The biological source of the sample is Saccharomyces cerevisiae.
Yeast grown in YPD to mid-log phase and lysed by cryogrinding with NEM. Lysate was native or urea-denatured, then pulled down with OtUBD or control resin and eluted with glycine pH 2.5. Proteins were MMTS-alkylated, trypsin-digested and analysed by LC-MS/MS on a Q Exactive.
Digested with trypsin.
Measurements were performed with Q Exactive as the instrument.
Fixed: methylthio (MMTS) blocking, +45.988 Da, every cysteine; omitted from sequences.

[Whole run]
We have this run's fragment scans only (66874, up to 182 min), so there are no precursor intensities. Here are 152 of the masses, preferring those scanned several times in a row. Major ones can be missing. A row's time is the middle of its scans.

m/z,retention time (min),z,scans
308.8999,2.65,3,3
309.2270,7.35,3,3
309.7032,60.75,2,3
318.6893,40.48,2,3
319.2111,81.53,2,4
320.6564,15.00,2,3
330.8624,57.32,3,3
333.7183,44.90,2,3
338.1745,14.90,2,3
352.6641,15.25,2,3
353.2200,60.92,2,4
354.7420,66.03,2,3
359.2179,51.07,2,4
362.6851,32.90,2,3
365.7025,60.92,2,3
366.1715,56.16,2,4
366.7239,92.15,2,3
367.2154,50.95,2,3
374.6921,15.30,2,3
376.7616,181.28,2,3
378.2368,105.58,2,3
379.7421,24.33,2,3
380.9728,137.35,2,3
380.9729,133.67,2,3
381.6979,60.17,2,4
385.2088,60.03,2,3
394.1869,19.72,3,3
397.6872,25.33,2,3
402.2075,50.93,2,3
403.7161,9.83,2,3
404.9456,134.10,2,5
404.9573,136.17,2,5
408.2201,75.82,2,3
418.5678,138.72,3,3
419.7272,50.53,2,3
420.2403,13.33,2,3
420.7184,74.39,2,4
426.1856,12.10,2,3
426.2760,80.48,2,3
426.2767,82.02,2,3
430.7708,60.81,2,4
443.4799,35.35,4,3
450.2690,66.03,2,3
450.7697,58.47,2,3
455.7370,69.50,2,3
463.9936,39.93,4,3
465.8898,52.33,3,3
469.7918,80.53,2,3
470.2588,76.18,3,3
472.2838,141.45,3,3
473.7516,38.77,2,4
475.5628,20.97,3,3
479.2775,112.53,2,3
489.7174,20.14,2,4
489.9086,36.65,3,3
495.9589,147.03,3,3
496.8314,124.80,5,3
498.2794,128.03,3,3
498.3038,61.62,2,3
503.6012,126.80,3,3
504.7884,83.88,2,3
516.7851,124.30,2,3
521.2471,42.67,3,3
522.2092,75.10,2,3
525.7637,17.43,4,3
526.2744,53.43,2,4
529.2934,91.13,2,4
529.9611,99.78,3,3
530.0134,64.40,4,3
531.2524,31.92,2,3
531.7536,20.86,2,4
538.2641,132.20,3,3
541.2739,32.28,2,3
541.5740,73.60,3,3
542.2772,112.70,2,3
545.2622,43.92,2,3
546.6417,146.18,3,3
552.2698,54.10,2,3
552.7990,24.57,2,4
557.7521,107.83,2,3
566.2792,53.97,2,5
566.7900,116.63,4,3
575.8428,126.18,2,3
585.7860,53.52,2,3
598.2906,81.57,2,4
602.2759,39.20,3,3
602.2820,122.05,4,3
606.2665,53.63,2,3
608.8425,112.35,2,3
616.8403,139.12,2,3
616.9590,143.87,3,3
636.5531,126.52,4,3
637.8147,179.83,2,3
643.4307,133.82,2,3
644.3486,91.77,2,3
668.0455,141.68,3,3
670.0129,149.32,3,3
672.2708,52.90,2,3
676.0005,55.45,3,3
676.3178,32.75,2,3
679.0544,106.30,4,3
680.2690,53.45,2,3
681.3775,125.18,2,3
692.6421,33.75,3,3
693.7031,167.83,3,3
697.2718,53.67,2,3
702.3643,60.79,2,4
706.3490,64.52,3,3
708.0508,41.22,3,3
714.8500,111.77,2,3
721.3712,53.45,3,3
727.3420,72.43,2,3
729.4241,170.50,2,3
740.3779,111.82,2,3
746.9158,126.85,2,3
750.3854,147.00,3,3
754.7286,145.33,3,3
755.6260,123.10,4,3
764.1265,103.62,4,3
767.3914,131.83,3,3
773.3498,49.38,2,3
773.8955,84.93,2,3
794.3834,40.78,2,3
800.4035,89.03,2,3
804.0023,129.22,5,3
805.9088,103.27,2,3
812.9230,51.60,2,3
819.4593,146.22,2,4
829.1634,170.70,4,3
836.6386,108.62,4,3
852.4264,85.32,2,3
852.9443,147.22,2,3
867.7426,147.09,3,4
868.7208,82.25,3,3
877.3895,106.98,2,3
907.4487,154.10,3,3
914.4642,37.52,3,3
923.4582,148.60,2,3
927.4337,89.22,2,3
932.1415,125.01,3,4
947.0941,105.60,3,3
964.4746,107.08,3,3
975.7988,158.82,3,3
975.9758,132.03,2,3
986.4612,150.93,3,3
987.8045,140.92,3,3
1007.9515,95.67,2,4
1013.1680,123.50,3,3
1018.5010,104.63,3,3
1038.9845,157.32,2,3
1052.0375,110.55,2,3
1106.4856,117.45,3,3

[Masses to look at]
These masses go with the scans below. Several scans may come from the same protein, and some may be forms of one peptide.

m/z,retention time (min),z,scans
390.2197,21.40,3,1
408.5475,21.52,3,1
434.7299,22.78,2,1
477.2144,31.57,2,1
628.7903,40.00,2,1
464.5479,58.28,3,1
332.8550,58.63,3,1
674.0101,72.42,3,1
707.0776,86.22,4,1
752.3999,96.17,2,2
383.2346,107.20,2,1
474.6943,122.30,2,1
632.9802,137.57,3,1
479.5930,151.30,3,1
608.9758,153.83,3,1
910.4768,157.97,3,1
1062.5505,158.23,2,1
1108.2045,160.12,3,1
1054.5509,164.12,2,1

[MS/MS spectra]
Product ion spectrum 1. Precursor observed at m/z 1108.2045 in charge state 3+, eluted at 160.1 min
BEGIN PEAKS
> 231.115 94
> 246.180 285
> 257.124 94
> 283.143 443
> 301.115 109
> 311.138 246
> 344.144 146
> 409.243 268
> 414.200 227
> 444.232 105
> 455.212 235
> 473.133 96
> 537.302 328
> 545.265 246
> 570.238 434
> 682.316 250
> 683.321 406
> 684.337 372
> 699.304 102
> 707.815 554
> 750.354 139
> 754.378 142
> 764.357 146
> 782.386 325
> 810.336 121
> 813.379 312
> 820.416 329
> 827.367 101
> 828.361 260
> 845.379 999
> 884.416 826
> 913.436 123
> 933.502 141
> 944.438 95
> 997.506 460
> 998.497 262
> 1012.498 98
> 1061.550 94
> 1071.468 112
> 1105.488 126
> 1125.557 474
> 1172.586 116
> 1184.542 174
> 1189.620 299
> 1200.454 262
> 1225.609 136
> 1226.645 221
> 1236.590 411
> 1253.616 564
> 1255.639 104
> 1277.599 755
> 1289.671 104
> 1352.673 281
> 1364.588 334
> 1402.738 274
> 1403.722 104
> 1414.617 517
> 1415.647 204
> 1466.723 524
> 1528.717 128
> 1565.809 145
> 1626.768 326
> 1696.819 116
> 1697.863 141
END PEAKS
Ranking:
* FYENKYPEIDDIVMVNVQQIAEM(+15.99)GAYVK (confident)
Source protein: Eukaryotic translation initiation factor 2 subunit alpha (SUI2, P20459)
Fragment annotation: 246.180 [y2]; 409.243 [y3]; 537.302 [y5]; 684.337 [y6]; 813.379 [y7]; 884.416 [y8]; 997.506 [y9]; 1125.557 [y10]; 1253.616 [y11]; 1352.673 [y12]; 1466.723 [y13]; 1565.809 [y14]; 1696.819 [y15]; 1012.498 [y18^2+]; 311.138 [b2]; 682.316 [b5]; 845.379 [b6]; 1071.468 [b8]; 1184.542 [b9]; 1414.617 [b11]; 707.815 [b11^2+]; 764.357 [b12^2+]; 1626.768 [b13]; 820.416 [y8-CH4SO]; 933.502 [y9-CH4SO]; 1189.620 [y11-CH4SO]; 1236.590 [y11-NH3]; 1402.738 [y13-CH4SO]; 827.367 [b6-H2O]; 828.361 [b6-NH3]; 699.304 [b11-NH3^2+]; 283.143 [a2]; 231.115 [int(VM)]; 257.124 [int(QQ)]; 344.144 [int(IDD)]; 455.212 [int(PEID)]; 570.238 [int(PEIDD)]; 683.321 [int(PEIDDI)]

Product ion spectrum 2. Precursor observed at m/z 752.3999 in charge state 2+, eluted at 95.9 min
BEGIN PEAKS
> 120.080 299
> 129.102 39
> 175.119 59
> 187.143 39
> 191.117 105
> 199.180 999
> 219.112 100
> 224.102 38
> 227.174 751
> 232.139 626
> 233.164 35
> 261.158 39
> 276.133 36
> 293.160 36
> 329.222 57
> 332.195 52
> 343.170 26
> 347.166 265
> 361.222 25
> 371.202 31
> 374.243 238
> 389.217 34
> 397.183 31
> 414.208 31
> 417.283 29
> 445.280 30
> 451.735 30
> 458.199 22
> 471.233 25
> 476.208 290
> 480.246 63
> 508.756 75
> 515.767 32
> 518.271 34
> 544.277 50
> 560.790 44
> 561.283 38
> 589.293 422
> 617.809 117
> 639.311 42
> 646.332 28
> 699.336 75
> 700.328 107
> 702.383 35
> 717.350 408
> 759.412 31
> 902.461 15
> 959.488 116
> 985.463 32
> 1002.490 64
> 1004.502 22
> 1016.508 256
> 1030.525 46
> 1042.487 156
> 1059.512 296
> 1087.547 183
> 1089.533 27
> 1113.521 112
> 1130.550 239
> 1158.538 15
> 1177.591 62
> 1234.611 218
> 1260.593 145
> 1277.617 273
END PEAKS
Ranking: unassigned

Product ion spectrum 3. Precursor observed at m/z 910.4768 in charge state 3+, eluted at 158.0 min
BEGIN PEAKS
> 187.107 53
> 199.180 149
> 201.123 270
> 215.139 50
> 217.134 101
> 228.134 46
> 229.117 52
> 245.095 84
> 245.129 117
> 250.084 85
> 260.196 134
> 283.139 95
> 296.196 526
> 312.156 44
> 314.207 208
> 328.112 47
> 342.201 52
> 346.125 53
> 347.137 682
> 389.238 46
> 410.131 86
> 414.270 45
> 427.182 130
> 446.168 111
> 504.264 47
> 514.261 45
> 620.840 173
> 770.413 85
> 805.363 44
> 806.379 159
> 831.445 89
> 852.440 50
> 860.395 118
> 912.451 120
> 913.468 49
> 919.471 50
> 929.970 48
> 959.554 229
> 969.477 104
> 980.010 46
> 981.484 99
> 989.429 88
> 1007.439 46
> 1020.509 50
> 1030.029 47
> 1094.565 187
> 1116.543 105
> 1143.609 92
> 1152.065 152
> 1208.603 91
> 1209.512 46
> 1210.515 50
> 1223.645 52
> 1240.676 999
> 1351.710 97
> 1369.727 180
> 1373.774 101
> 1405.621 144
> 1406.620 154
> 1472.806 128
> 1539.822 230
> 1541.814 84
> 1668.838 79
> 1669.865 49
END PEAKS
Ranking:
* LSIIDETVW(+3.99)EGIEPPSKDVLDELK (probable)
Source protein: Eukaryotic translation initiation factor 2 subunit alpha (SUI2, P20459)
Fragment annotation: 260.196 [y2]; 389.238 [y3]; 504.264 [y4]; 831.445 [y7]; 1143.609 [y10]; 1240.676 [y11]; 620.840 [y11^2+]; 1369.727 [y12]; 1539.822 [y14]; 770.413 [y14^2+]; 929.970 [y16^2+]; 1030.029 [y18^2+]; 1152.065 [y20^2+]; 1208.603 [y21^2+]; 201.123 [b2]; 314.207 [b3]; 1223.645 [y11-NH3]; 1351.710 [y12-H2O]; 296.196 [b3-H2O]; 229.117 [int(ID)]; 328.112 [int(DET-H2O)]; 342.201 [int(IID)]; 346.125 [int(DET)]

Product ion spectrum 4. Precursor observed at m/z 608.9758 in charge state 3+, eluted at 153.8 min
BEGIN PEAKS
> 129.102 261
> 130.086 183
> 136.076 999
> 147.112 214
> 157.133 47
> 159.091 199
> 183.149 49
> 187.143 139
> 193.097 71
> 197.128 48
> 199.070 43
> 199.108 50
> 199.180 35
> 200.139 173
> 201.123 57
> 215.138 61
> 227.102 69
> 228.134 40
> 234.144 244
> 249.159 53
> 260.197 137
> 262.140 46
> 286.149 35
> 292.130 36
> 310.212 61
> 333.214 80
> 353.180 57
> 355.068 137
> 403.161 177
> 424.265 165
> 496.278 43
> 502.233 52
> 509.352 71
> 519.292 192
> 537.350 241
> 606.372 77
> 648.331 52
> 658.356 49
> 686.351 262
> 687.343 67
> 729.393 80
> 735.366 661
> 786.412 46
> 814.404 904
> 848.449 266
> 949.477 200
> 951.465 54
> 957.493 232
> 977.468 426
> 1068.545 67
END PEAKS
Ranking:
* RPVAICAGYLSEWVSK (confident)
Source protein: Sterol-4-alpha-carboxylate 3-dehydrogenase ERG26, decarboxylating (ERG26, P53199)
Fragment annotation: 147.112 [y1]; 234.144 [y2]; 333.214 [y3]; 519.292 [y4]; 648.331 [y5]; 735.366 [y6]; 848.449 [y7]; 424.265 [b4]; 537.350 [b5]; 686.351 [b6]; 814.404 [b8]; 977.468 [b9]; 129.102 [y1-H2O]; 130.086 [y1-NH3]; 509.352 [a5]; 658.356 [a6]; 786.412 [a8]; 949.477 [a9]; 197.128 [int(PV)]; 201.123 [int(LS)]; 292.130 [int(AGY)]; 403.161 [int(SEW)]; 136.076 [immonium Y]; 159.091 [immonium W]

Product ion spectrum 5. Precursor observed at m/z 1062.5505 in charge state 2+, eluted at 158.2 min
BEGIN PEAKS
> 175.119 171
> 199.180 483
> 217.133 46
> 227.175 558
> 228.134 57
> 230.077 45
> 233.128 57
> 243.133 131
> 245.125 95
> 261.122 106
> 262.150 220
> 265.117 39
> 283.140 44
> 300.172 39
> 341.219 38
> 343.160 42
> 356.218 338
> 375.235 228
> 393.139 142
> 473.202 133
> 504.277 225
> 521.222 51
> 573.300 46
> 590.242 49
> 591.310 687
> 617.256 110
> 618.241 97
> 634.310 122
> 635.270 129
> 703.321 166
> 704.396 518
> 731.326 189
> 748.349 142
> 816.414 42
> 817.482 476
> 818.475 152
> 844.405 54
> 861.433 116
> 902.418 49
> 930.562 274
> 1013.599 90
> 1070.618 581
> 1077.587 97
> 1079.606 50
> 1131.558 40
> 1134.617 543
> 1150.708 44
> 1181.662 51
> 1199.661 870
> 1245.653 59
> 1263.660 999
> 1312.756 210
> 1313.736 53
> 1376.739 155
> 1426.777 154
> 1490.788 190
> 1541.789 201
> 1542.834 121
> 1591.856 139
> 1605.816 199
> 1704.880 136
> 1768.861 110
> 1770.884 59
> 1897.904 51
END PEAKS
Ranking:
* LLEYDNIEGM(+15.99)ILLSELSR (confident)
Source protein: Eukaryotic translation initiation factor 2 subunit alpha (SUI2, P20459)
Fragment annotation: 175.119 [y1]; 262.150 [y2]; 375.235 [y3]; 504.277 [y4]; 591.310 [y5]; 704.396 [y6]; 817.482 [y7]; 930.562 [y8]; 1077.587 [y9]; 1134.617 [y10]; 1263.660 [y11]; 1376.739 [y12]; 1490.788 [y13]; 1605.816 [y14]; 1768.861 [y15]; 1897.904 [y16]; 227.175 [b2]; 356.218 [b3]; 634.310 [b5]; 748.349 [b6]; 861.433 [b7]; 245.125 [y2-NH3]; 573.300 [y5-H2O]; 1013.599 [y9-CH4SO]; 1070.618 [y10-CH4SO]; 1199.661 [y11-CH4SO]; 1245.653 [y11-H2O]; 1704.880 [y15-CH4SO]; 731.326 [b6-NH3]; 844.405 [b7-NH3]; 199.180 [a2]; 228.134 [int(NI)]; 230.077 [int(DN)]; 243.133 [int(LE)]; 343.160 [int(DNI)]; 393.139 [int(YDN)]; 521.222 [int(LEYD)]

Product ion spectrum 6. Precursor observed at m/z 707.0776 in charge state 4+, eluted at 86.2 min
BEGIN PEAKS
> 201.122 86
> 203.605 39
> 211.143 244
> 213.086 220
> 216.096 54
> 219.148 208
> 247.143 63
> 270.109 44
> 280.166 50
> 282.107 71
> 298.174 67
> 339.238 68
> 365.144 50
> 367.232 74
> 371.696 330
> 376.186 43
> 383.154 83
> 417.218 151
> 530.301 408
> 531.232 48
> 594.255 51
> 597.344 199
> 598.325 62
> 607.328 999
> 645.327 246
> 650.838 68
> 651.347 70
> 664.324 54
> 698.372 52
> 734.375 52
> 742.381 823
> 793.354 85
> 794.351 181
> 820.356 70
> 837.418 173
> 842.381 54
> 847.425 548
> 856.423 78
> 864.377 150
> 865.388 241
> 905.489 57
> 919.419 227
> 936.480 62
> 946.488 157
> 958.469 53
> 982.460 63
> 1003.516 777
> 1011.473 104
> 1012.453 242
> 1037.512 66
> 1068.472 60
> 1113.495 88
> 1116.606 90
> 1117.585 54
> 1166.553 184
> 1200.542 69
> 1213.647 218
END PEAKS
Ranking:
* DGNEKEFVKEDIYDGETNPDLQNR (probable)
Source protein: Altered inheritance of mitochondria protein 9, mitochondrial (AIM9, P40053)
Fragment annotation: 417.218 [y3]; 530.301 [y4]; 645.327 [y5]; 742.381 [y6]; 371.696 [y6^2+]; 856.423 [y7]; 820.356 [b7]; 919.419 [b8]; 376.186 [int(EFV)]

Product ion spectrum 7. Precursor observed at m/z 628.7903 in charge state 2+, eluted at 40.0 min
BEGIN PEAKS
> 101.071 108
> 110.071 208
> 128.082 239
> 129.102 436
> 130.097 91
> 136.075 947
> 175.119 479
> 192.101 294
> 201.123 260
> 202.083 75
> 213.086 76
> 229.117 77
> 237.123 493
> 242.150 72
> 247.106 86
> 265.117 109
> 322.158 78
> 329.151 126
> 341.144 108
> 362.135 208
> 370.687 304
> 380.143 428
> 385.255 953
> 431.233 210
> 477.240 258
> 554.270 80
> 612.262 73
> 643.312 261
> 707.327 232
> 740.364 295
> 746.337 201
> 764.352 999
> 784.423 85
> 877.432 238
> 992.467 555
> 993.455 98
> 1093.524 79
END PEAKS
Ranking:
* YTDIGTETSNR (confident)
Source protein: Actin-regulating kinase PRK1 (PRK1, P40494)
Fragment annotation: 175.119 [y1]; 477.240 [y4]; 707.327 [y6]; 764.352 [y7]; 877.432 [y8]; 992.467 [y9]; 1093.524 [y10]; 265.117 [b2]; 380.143 [b3]; 746.337 [y7-H2O]; 247.106 [b2-H2O]; 362.135 [b3-H2O]; 237.123 [a2]; 201.123 [int(DI-CO)]; 202.083 [int(SN)]; 229.117 [int(DI)]; 136.075 [immonium Y]

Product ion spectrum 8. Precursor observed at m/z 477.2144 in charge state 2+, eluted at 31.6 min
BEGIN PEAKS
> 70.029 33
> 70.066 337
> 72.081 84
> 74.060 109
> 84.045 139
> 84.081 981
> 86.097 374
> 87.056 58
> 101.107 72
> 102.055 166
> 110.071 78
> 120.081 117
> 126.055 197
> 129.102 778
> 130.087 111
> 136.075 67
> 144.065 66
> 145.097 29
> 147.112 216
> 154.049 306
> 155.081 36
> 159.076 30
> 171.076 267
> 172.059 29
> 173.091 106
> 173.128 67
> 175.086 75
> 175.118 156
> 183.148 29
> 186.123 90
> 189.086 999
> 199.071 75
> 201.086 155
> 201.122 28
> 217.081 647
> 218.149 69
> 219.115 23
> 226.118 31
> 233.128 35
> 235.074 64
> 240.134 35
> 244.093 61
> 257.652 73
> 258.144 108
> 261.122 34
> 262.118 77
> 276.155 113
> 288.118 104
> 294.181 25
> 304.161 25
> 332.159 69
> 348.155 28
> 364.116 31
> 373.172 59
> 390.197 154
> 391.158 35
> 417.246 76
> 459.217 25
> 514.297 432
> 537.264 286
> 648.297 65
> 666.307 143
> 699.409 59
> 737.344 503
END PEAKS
Ranking:
* SEAEFNEK (confident)
Source protein: Acireductone dioxygenase (ADI1, Q03677)
Fragment annotation: 147.112 [y1]; 276.155 [y2]; 390.197 [y3]; 537.264 [y4]; 666.307 [y5]; 737.344 [y6]; 217.081 [b2]; 288.118 [b3]; 129.102 [y1-H2O]; 130.087 [y1-NH3]; 258.144 [y2-H2O]; 373.172 [y3-NH3]; 648.297 [y5-H2O]; 199.071 [b2-H2O]; 189.086 [a2]; 348.155 [int(AEF)]; 391.158 [int(EFN)]; 84.045 [immonium E-H2O]; 84.081 [immonium K-NH3]; 87.056 [immonium N]; 101.107 [immonium K]; 102.055 [immonium E]; 120.081 [immonium F]

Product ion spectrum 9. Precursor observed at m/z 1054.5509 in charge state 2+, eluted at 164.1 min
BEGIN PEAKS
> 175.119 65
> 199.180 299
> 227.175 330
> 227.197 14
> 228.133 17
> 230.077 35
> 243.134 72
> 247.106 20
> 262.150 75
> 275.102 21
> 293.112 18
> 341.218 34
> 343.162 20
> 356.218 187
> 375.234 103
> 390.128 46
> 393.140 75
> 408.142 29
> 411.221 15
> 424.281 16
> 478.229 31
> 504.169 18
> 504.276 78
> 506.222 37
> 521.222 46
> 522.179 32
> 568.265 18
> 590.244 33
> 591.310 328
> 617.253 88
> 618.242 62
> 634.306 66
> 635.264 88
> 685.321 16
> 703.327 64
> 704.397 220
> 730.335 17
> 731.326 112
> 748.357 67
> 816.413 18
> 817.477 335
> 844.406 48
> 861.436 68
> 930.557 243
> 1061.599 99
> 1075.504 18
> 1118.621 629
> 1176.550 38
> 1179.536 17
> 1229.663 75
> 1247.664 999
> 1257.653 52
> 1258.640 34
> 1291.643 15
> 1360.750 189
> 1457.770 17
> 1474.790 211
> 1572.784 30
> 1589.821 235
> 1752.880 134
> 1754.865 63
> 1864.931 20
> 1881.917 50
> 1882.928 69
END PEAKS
Compared with scan 5, this peptide measures about 16.00 Da lighter. The peaks in common include that scan's y1, y2, y3, y4, y5, y6, y7 and y8. Shifted by that mass: that scan's y9 to 1061.599, y10 to 1118.621, y11 to 1247.664, y12 to 1360.750, y13 to 1474.790.
Ranking:
* LLEYDNIEGMILLSELSR (confident)
Source protein: Eukaryotic translation initiation factor 2 subunit alpha (SUI2, P20459)
Fragment annotation: 175.119 [y1]; 262.150 [y2]; 375.234 [y3]; 504.276 [y4]; 591.310 [y5]; 704.397 [y6]; 817.477 [y7]; 930.557 [y8]; 1061.599 [y9]; 1118.621 [y10]; 1247.664 [y11]; 1360.750 [y12]; 1474.790 [y13]; 1589.821 [y14]; 1752.880 [y15]; 1881.917 [y16]; 227.175 [b2]; 356.218 [b3]; 634.306 [b5]; 861.436 [b7]; 1229.663 [y11-H2O]; 1457.770 [y13-NH3]; 1572.784 [y14-NH3]; 730.335 [b6-H2O]; 731.326 [b6-NH3]; 844.406 [b7-NH3]; 199.180 [a2]; 228.133 [int(NI)]; 230.077 [int(DN)]; 243.134 [int(LE)]; 275.102 [int(EY-H2O)]; 293.112 [int(EY)]; 343.162 [int(DNI)]; 390.128 [int(EYD-H2O)]; 393.140 [int(YDN)]; 408.142 [int(EYD)]; 506.222 [int(YDNI)]; 521.222 [int(LEYD)]; 522.179 [int(EYDN)]; 1882.928 [y16 isotope]

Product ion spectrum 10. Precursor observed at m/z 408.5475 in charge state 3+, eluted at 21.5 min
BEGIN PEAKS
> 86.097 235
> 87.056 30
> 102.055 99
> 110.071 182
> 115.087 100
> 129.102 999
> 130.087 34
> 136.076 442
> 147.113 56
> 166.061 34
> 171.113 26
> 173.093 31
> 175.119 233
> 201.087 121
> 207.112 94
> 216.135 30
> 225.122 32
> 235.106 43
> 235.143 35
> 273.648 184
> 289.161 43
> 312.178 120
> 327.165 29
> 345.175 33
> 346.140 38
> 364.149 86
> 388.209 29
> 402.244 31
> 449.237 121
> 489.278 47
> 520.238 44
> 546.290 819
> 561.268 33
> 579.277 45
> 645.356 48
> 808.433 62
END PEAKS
Ranking:
* SKEAYVPHHR (confident)
Source protein: Serine/threonine-protein kinase HAL5 (HAL5, P38970)
Fragment annotation: 175.119 [y1]; 312.178 [y2]; 449.237 [y3]; 225.122 [y3^2+]; 546.290 [y4]; 273.648 [y4^2+]; 645.356 [y5]; 216.135 [b2]; 345.175 [b3]; 173.093 [b3^2+]; 579.277 [b5]; 327.165 [b3-H2O]; 561.268 [b5-H2O]; 201.087 [int(EA)]; 207.112 [int(AY-CO)]; 235.106 [int(AY)]; 346.140 [int(EAY-H2O)]; 364.149 [int(EAY)]; 102.055 [immonium E]; 110.071 [immonium H]; 136.076 [immonium Y]

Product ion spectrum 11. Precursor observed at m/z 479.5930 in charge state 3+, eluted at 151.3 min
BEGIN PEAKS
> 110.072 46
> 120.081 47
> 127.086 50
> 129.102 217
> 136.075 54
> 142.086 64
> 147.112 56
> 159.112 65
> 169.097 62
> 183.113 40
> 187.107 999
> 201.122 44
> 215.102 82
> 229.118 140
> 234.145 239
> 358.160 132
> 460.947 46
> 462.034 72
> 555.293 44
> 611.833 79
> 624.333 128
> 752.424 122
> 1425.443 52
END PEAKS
Ranking:
* DVLDELKNYISK (confident)
Source protein: Eukaryotic translation initiation factor 2 subunit alpha (SUI2, P20459)
Fragment annotation: 147.112 [y1]; 234.145 [y2]; 624.333 [y5]; 752.424 [y6]; 555.293 [y9^2+]; 611.833 [y10^2+]; 215.102 [b2]; 129.102 [y1-H2O]; 187.107 [a2]; 183.113 [int(IS-H2O)]; 201.122 [int(IS)]; 229.118 [int(LD)]; 358.160 [int(LDE)]; 136.075 [immonium Y]

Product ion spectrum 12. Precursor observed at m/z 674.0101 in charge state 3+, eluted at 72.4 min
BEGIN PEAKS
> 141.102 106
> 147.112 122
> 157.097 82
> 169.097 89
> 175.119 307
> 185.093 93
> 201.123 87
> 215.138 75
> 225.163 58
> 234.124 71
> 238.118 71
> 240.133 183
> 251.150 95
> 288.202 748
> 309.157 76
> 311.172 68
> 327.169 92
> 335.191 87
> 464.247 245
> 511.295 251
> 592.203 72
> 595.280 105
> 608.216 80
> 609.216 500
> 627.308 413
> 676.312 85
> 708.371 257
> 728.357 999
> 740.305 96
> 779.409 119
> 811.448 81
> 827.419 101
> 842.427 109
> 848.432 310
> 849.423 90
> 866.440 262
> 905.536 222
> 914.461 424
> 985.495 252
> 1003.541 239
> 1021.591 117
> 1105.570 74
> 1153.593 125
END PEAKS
Ranking:
* IHSEQLASPAASVTYTTSR isolated at M+1 (confident)
Source protein: GTPase-activating protein BEM3 (BEM3, P32873)
Fragment annotation: 175.119 [y1]; 464.247 [y4]; 627.308 [y5]; 728.357 [y6]; 827.419 [y7]; 914.461 [y8]; 985.495 [y9]; 1153.593 [y11]; 251.150 [b2]; 595.280 [b5]; 708.371 [b6]; 779.409 [b7]; 866.440 [b8]; 1105.570 [b11]; 848.432 [b8-H2O]; 849.423 [b8-NH3]; 141.102 [int(PA-CO)]; 157.097 [int(SP-CO)]; 169.097 [int(PA)]; 185.093 [int(SP)]; 201.123 [int(VT)]; 240.133 [int(PAA)]; 327.169 [int(ASPA)]

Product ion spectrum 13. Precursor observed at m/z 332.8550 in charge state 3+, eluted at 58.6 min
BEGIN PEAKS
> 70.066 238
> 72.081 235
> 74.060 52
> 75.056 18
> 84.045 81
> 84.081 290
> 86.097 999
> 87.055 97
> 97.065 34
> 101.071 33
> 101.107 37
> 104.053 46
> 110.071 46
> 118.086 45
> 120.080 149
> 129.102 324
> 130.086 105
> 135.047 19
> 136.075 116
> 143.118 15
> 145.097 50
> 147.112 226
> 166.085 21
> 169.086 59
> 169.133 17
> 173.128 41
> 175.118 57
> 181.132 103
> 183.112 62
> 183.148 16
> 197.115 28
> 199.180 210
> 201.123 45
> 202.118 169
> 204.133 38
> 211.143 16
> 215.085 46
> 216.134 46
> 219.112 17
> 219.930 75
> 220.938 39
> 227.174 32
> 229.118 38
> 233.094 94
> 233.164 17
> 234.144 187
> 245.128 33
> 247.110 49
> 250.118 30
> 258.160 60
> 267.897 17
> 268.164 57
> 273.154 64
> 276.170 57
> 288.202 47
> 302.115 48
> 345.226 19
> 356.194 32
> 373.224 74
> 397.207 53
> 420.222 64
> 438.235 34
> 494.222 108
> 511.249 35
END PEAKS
Ranking:
* KFPLNYSK (confident)
Source protein: Altered inheritance of mitochondria protein 9, mitochondrial (AIM9, P40053)
Fragment annotation: 147.112 [y1]; 74.060 [y1^2+]; 234.144 [y2]; 397.207 [y3]; 511.249 [y4]; 276.170 [b2]; 373.224 [b3]; 129.102 [y1-H2O]; 130.086 [y1-NH3]; 216.134 [y2-H2O]; 494.222 [y4-NH3]; 258.160 [b2-H2O]; 356.194 [b3-NH3]; 101.107 [a1]; 345.226 [a3]; 183.148 [int(PL-CO)]; 211.143 [int(PL)]; 245.128 [int(FP)]; 70.066 [immonium P]; 84.081 [immonium K-NH3]; 86.097 [immonium L/I]; 87.055 [immonium N]; 120.080 [immonium F]; 136.075 [immonium Y]

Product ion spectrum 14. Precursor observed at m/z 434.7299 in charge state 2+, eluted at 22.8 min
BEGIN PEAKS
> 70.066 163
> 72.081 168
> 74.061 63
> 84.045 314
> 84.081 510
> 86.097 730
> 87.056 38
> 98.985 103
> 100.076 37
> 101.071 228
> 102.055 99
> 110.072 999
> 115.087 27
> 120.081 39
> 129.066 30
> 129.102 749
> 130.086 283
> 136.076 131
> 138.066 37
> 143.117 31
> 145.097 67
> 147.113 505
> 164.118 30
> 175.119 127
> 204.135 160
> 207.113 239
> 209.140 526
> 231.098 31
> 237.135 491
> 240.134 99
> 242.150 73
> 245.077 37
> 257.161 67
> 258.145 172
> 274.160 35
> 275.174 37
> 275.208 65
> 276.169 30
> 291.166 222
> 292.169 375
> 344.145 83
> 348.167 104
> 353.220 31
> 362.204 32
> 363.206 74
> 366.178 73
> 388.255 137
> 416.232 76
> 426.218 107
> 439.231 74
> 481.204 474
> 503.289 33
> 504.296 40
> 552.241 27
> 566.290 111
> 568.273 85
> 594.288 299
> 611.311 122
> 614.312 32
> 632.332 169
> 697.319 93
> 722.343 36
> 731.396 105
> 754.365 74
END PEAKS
Ranking:
* HVEDLQK (confident)
Source protein: Altered inheritance of mitochondria protein 9, mitochondrial (AIM9, P40053)
Fragment annotation: 147.113 [y1]; 275.174 [y2]; 388.255 [y3]; 503.289 [y4]; 632.332 [y5]; 731.396 [y6]; 237.135 [b2]; 366.178 [b3]; 481.204 [b4]; 594.288 [b5]; 722.343 [b6]; 129.102 [y1-H2O]; 130.086 [y1-NH3]; 257.161 [y2-H2O]; 258.145 [y2-NH3]; 614.312 [y5-H2O]; 348.167 [b3-H2O]; 209.140 [a2]; 566.290 [a5]; 426.218 [p-NH3^2+]; 242.150 [int(LQ)]; 245.077 [int(ED)]; 344.145 [int(VED)]; 72.081 [immonium V]; 84.045 [immonium E-H2O]; 84.081 [immonium K-NH3]; 86.097 [immonium L/I]; 101.071 [immonium Q]; 102.055 [immonium E]; 110.072 [immonium H]

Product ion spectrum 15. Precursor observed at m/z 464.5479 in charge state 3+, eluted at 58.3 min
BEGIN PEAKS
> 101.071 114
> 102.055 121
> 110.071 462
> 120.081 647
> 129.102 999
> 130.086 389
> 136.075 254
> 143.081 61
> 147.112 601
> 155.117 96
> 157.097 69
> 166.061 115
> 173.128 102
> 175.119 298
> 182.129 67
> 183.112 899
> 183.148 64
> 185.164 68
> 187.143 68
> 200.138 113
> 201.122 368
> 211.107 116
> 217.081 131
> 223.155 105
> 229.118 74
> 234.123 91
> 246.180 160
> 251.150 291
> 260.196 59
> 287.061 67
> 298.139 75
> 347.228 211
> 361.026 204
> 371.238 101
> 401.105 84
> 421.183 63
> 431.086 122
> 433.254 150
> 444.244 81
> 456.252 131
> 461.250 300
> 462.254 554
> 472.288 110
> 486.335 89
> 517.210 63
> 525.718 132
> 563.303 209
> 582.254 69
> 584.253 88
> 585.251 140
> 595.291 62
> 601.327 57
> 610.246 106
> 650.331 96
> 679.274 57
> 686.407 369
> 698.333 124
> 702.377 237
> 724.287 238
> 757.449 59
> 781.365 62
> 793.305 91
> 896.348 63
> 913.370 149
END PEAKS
Ranking:
* EVLHCNSTDTVK (confident)
Source protein: UBX domain-containing protein 1 (SHP1, P34223)
Fragment annotation: 147.112 [y1]; 246.180 [y2]; 347.228 [y3]; 462.254 [y4]; 563.303 [y5]; 650.331 [y6]; 913.370 [y8]; 525.718 [y9^2+]; 582.254 [y10^2+]; 229.118 [b2]; 129.102 [y1-H2O]; 130.086 [y1-NH3]; 444.244 [y4-H2O]; 896.348 [y8-NH3]; 517.210 [y9-NH3^2+]; 211.107 [b2-H2O]; 461.250 [b4-H2O]; 610.246 [b5-H2O]; 724.287 [b6-H2O]; 102.055 [a1]; 201.122 [a2]; 401.105 [int(HCN)]; 110.071 [immonium H]

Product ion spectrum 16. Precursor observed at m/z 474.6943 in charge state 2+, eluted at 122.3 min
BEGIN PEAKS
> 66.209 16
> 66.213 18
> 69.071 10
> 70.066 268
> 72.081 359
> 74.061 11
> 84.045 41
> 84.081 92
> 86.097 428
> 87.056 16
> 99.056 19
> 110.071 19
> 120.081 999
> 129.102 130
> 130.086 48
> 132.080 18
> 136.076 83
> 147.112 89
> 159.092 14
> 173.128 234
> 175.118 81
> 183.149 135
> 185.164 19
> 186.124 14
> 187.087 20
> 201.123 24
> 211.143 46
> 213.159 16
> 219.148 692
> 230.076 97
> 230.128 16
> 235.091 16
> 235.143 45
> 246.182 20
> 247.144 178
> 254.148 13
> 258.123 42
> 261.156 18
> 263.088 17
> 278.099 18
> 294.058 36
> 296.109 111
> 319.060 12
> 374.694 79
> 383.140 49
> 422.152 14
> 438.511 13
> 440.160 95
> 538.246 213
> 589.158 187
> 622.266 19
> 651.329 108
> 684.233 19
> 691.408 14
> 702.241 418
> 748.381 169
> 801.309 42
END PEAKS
Ranking:
* FVLCGSCK (confident)
Source protein: Eukaryotic translation initiation factor 5 (TIF5, P38431)
Fragment annotation: 147.112 [y1]; 296.109 [y2]; 383.140 [y3]; 440.160 [y4]; 589.158 [y5]; 702.241 [y6]; 801.309 [y7]; 247.144 [b2]; 129.102 [y1-H2O]; 130.086 [y1-NH3]; 278.099 [y2-H2O]; 422.152 [y4-H2O]; 684.233 [y6-H2O]; 219.148 [a2]; 185.164 [int(VL-CO)]; 213.159 [int(VL)]; 235.091 [int(LC-CO)]; 263.088 [int(LC)]; 294.058 [int(CGS)]; 72.081 [immonium V]; 84.081 [immonium K-NH3]; 86.097 [immonium L/I]; 120.081 [immonium F]

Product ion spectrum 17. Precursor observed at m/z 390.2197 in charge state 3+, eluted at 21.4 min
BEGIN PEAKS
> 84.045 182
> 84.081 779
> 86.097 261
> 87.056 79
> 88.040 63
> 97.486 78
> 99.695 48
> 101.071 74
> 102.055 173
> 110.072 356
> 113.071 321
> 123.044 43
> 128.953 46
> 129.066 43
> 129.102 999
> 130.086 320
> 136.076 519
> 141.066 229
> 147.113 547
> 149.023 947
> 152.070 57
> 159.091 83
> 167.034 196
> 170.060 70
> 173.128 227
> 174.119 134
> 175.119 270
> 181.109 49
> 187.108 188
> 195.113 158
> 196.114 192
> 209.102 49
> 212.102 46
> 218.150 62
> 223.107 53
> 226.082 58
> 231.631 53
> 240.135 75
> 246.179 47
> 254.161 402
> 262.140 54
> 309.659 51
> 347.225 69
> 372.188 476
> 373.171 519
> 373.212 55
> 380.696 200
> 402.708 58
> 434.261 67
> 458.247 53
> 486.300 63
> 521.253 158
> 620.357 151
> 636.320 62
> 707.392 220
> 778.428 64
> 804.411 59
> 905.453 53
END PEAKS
Ranking:
* RPHASSVSTVK (confident)
Source protein: GTPase-activating protein BEM3 (BEM3, P32873)
Fragment annotation: 147.113 [y1]; 246.179 [y2]; 347.225 [y3]; 174.119 [y3^2+]; 434.261 [y4]; 620.357 [y6]; 707.392 [y7]; 778.428 [y8]; 458.247 [y9^2+]; 254.161 [b2]; 196.114 [b3^2+]; 231.631 [b4^2+]; 636.320 [b6]; 129.102 [y1-H2O]; 130.086 [y1-NH3]; 373.212 [b3-H2O]; 187.108 [b3-H2O^2+]; 309.659 [b6-H2O^2+]; 804.411 [b8-H2O]; 402.708 [b8-H2O^2+]; 905.453 [b9-H2O]; 84.081 [immonium K-NH3]; 110.072 [immonium H]

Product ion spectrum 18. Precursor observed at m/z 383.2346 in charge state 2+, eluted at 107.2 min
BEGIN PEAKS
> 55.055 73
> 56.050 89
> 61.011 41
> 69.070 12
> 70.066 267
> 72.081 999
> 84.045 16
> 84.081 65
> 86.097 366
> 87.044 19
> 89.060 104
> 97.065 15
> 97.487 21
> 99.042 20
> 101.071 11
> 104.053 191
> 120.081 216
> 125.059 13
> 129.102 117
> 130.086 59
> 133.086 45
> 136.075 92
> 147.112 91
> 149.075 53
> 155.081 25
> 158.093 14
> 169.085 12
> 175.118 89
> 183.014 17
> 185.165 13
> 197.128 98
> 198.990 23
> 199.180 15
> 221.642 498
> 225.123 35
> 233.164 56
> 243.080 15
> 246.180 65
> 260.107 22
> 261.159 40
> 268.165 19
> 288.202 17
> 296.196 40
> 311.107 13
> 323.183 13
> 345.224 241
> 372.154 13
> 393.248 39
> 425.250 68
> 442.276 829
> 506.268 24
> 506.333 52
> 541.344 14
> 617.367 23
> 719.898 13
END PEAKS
Ranking:
* (-17.03)-QLVPGLR (confident)
Source protein: Sterol-4-alpha-carboxylate 3-dehydrogenase ERG26, decarboxylating (ERG26, P53199)
Fragment annotation: 175.118 [y1]; 288.202 [y2]; 345.224 [y3]; 442.276 [y4]; 221.642 [y4^2+]; 541.344 [y5]; 225.123 [b2]; 158.093 [y1-NH3]; 425.250 [y4-NH3]; 84.045 [a1]; 197.128 [a2]; 296.196 [a3]; 155.081 [int(PG)]; 268.165 [int(PGL)]; 70.066 [immonium P]; 72.081 [immonium V]; 86.097 [immonium L/I]; 101.071 [immonium Q]

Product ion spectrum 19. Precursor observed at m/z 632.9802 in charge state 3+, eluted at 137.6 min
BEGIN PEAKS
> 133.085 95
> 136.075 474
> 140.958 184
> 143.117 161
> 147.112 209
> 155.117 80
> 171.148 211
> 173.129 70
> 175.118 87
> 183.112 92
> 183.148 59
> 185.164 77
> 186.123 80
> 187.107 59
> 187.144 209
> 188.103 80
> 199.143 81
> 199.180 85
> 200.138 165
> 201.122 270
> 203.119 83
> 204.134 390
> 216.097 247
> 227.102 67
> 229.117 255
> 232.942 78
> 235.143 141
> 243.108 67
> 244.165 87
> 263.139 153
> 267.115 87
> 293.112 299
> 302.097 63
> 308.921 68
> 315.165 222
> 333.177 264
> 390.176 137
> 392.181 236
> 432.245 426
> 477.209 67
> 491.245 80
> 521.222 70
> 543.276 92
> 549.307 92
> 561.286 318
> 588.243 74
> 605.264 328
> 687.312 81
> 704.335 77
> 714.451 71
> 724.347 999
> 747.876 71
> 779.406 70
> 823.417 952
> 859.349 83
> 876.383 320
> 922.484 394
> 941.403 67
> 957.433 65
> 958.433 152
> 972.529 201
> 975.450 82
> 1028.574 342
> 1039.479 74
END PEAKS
Ranking:
* NTFNQVGDVVVYEVEGK (confident)
Source protein: Signal peptidase complex catalytic subunit SEC11 (SEC11, P15367)
Fragment annotation: 147.112 [y1]; 204.134 [y2]; 333.177 [y3]; 432.245 [y4]; 561.286 [y5]; 724.347 [y6]; 823.417 [y7]; 922.484 [y8]; 216.097 [b2]; 477.209 [b4]; 605.264 [b5]; 704.335 [b6]; 876.383 [b8]; 975.450 [b9]; 186.123 [y2-H2O]; 187.107 [y2-NH3]; 315.165 [y3-H2O]; 543.276 [y5-H2O]; 588.243 [b5-NH3]; 687.312 [b6-NH3]; 859.349 [b8-NH3]; 957.433 [b9-H2O]; 958.433 [b9-NH3]; 188.103 [a2]; 171.148 [int(VV-CO)]; 199.143 [int(VV)]; 201.122 [int(EV-CO)]; 229.117 [int(EV)]; 235.143 [int(VY-CO)]; 243.108 [int(NQ)]; 263.139 [int(VY)]; 293.112 [int(YE)]; 390.176 [int(FNQ)]; 392.181 [int(VYE)]; 491.245 [int(VVYE)]; 521.222 [int(YEVE)]; 136.075 [immonium Y]

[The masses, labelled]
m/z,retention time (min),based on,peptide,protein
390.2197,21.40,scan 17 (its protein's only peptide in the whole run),RPHASSVSTVK,BEM3 (rests on one peptide)
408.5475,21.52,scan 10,SKEAYVPHHR,HAL5
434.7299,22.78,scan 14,HVEDLQK,AIM9
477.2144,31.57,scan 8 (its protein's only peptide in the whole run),SEAEFNEK,ADI1 (rests on one peptide)
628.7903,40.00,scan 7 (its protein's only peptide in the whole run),YTDIGTETSNR,PRK1 (rests on one peptide)
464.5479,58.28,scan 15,EVLHCNSTDTVK,SHP1
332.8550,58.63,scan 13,KFPLNYSK,AIM9
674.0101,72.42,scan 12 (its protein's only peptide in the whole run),IHSEQLASPAASVTYTTSR isolated at M+1,BEM3 (rests on one peptide)
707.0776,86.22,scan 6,DGNEKEFVKEDIYDGETNPDLQNR,AIM9
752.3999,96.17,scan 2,unknown,-
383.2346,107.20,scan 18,(-17.03)-QLVPGLR,ERG26
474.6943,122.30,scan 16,FVLCGSCK,TIF5
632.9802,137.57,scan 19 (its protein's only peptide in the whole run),NTFNQVGDVVVYEVEGK,SEC11 (rests on one peptide)
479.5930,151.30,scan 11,DVLDELKNYISK,SUI2
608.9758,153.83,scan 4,RPVAICAGYLSEWVSK,ERG26
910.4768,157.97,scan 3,LSIIDETVW(+3.99)EGIEPPSKDVLDELK,SUI2
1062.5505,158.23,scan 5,LLEYDNIEGM(+15.99)ILLSELSR,SUI2
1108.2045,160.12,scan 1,FYENKYPEIDDIVMVNVQQIAEM(+15.99)GAYVK,SUI2
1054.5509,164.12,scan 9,LLEYDNIEGMILLSELSR,SUI2

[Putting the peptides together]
- Scans 1, 3, 5, 9 and 11: 4 peptides of Eukaryotic translation initiation factor 2 subunit alpha (SUI2, P20459). These scans cover residues 8-53 and 147-175 of its 304 residues.
- Scans 4 and 18: 2 peptides of Sterol-4-alpha-carboxylate 3-dehydrogenase ERG26, decarboxylating (ERG26, P53199). These scans cover residues 189-195 and 280-295 of its 349 residues.
- Scans 6, 13 and 14: 3 peptides of Altered inheritance of mitochondria protein 9, mitochondrial (AIM9, P40053). These scans cover residues 282-305, 560-567 and 573-579 of its 627 residues.
- Scans 12 and 17: 2 peptides of GTPase-activating protein BEM3 (BEM3, P32873). These scans cover residues 199-217 and 483-493 of its 1128 residues.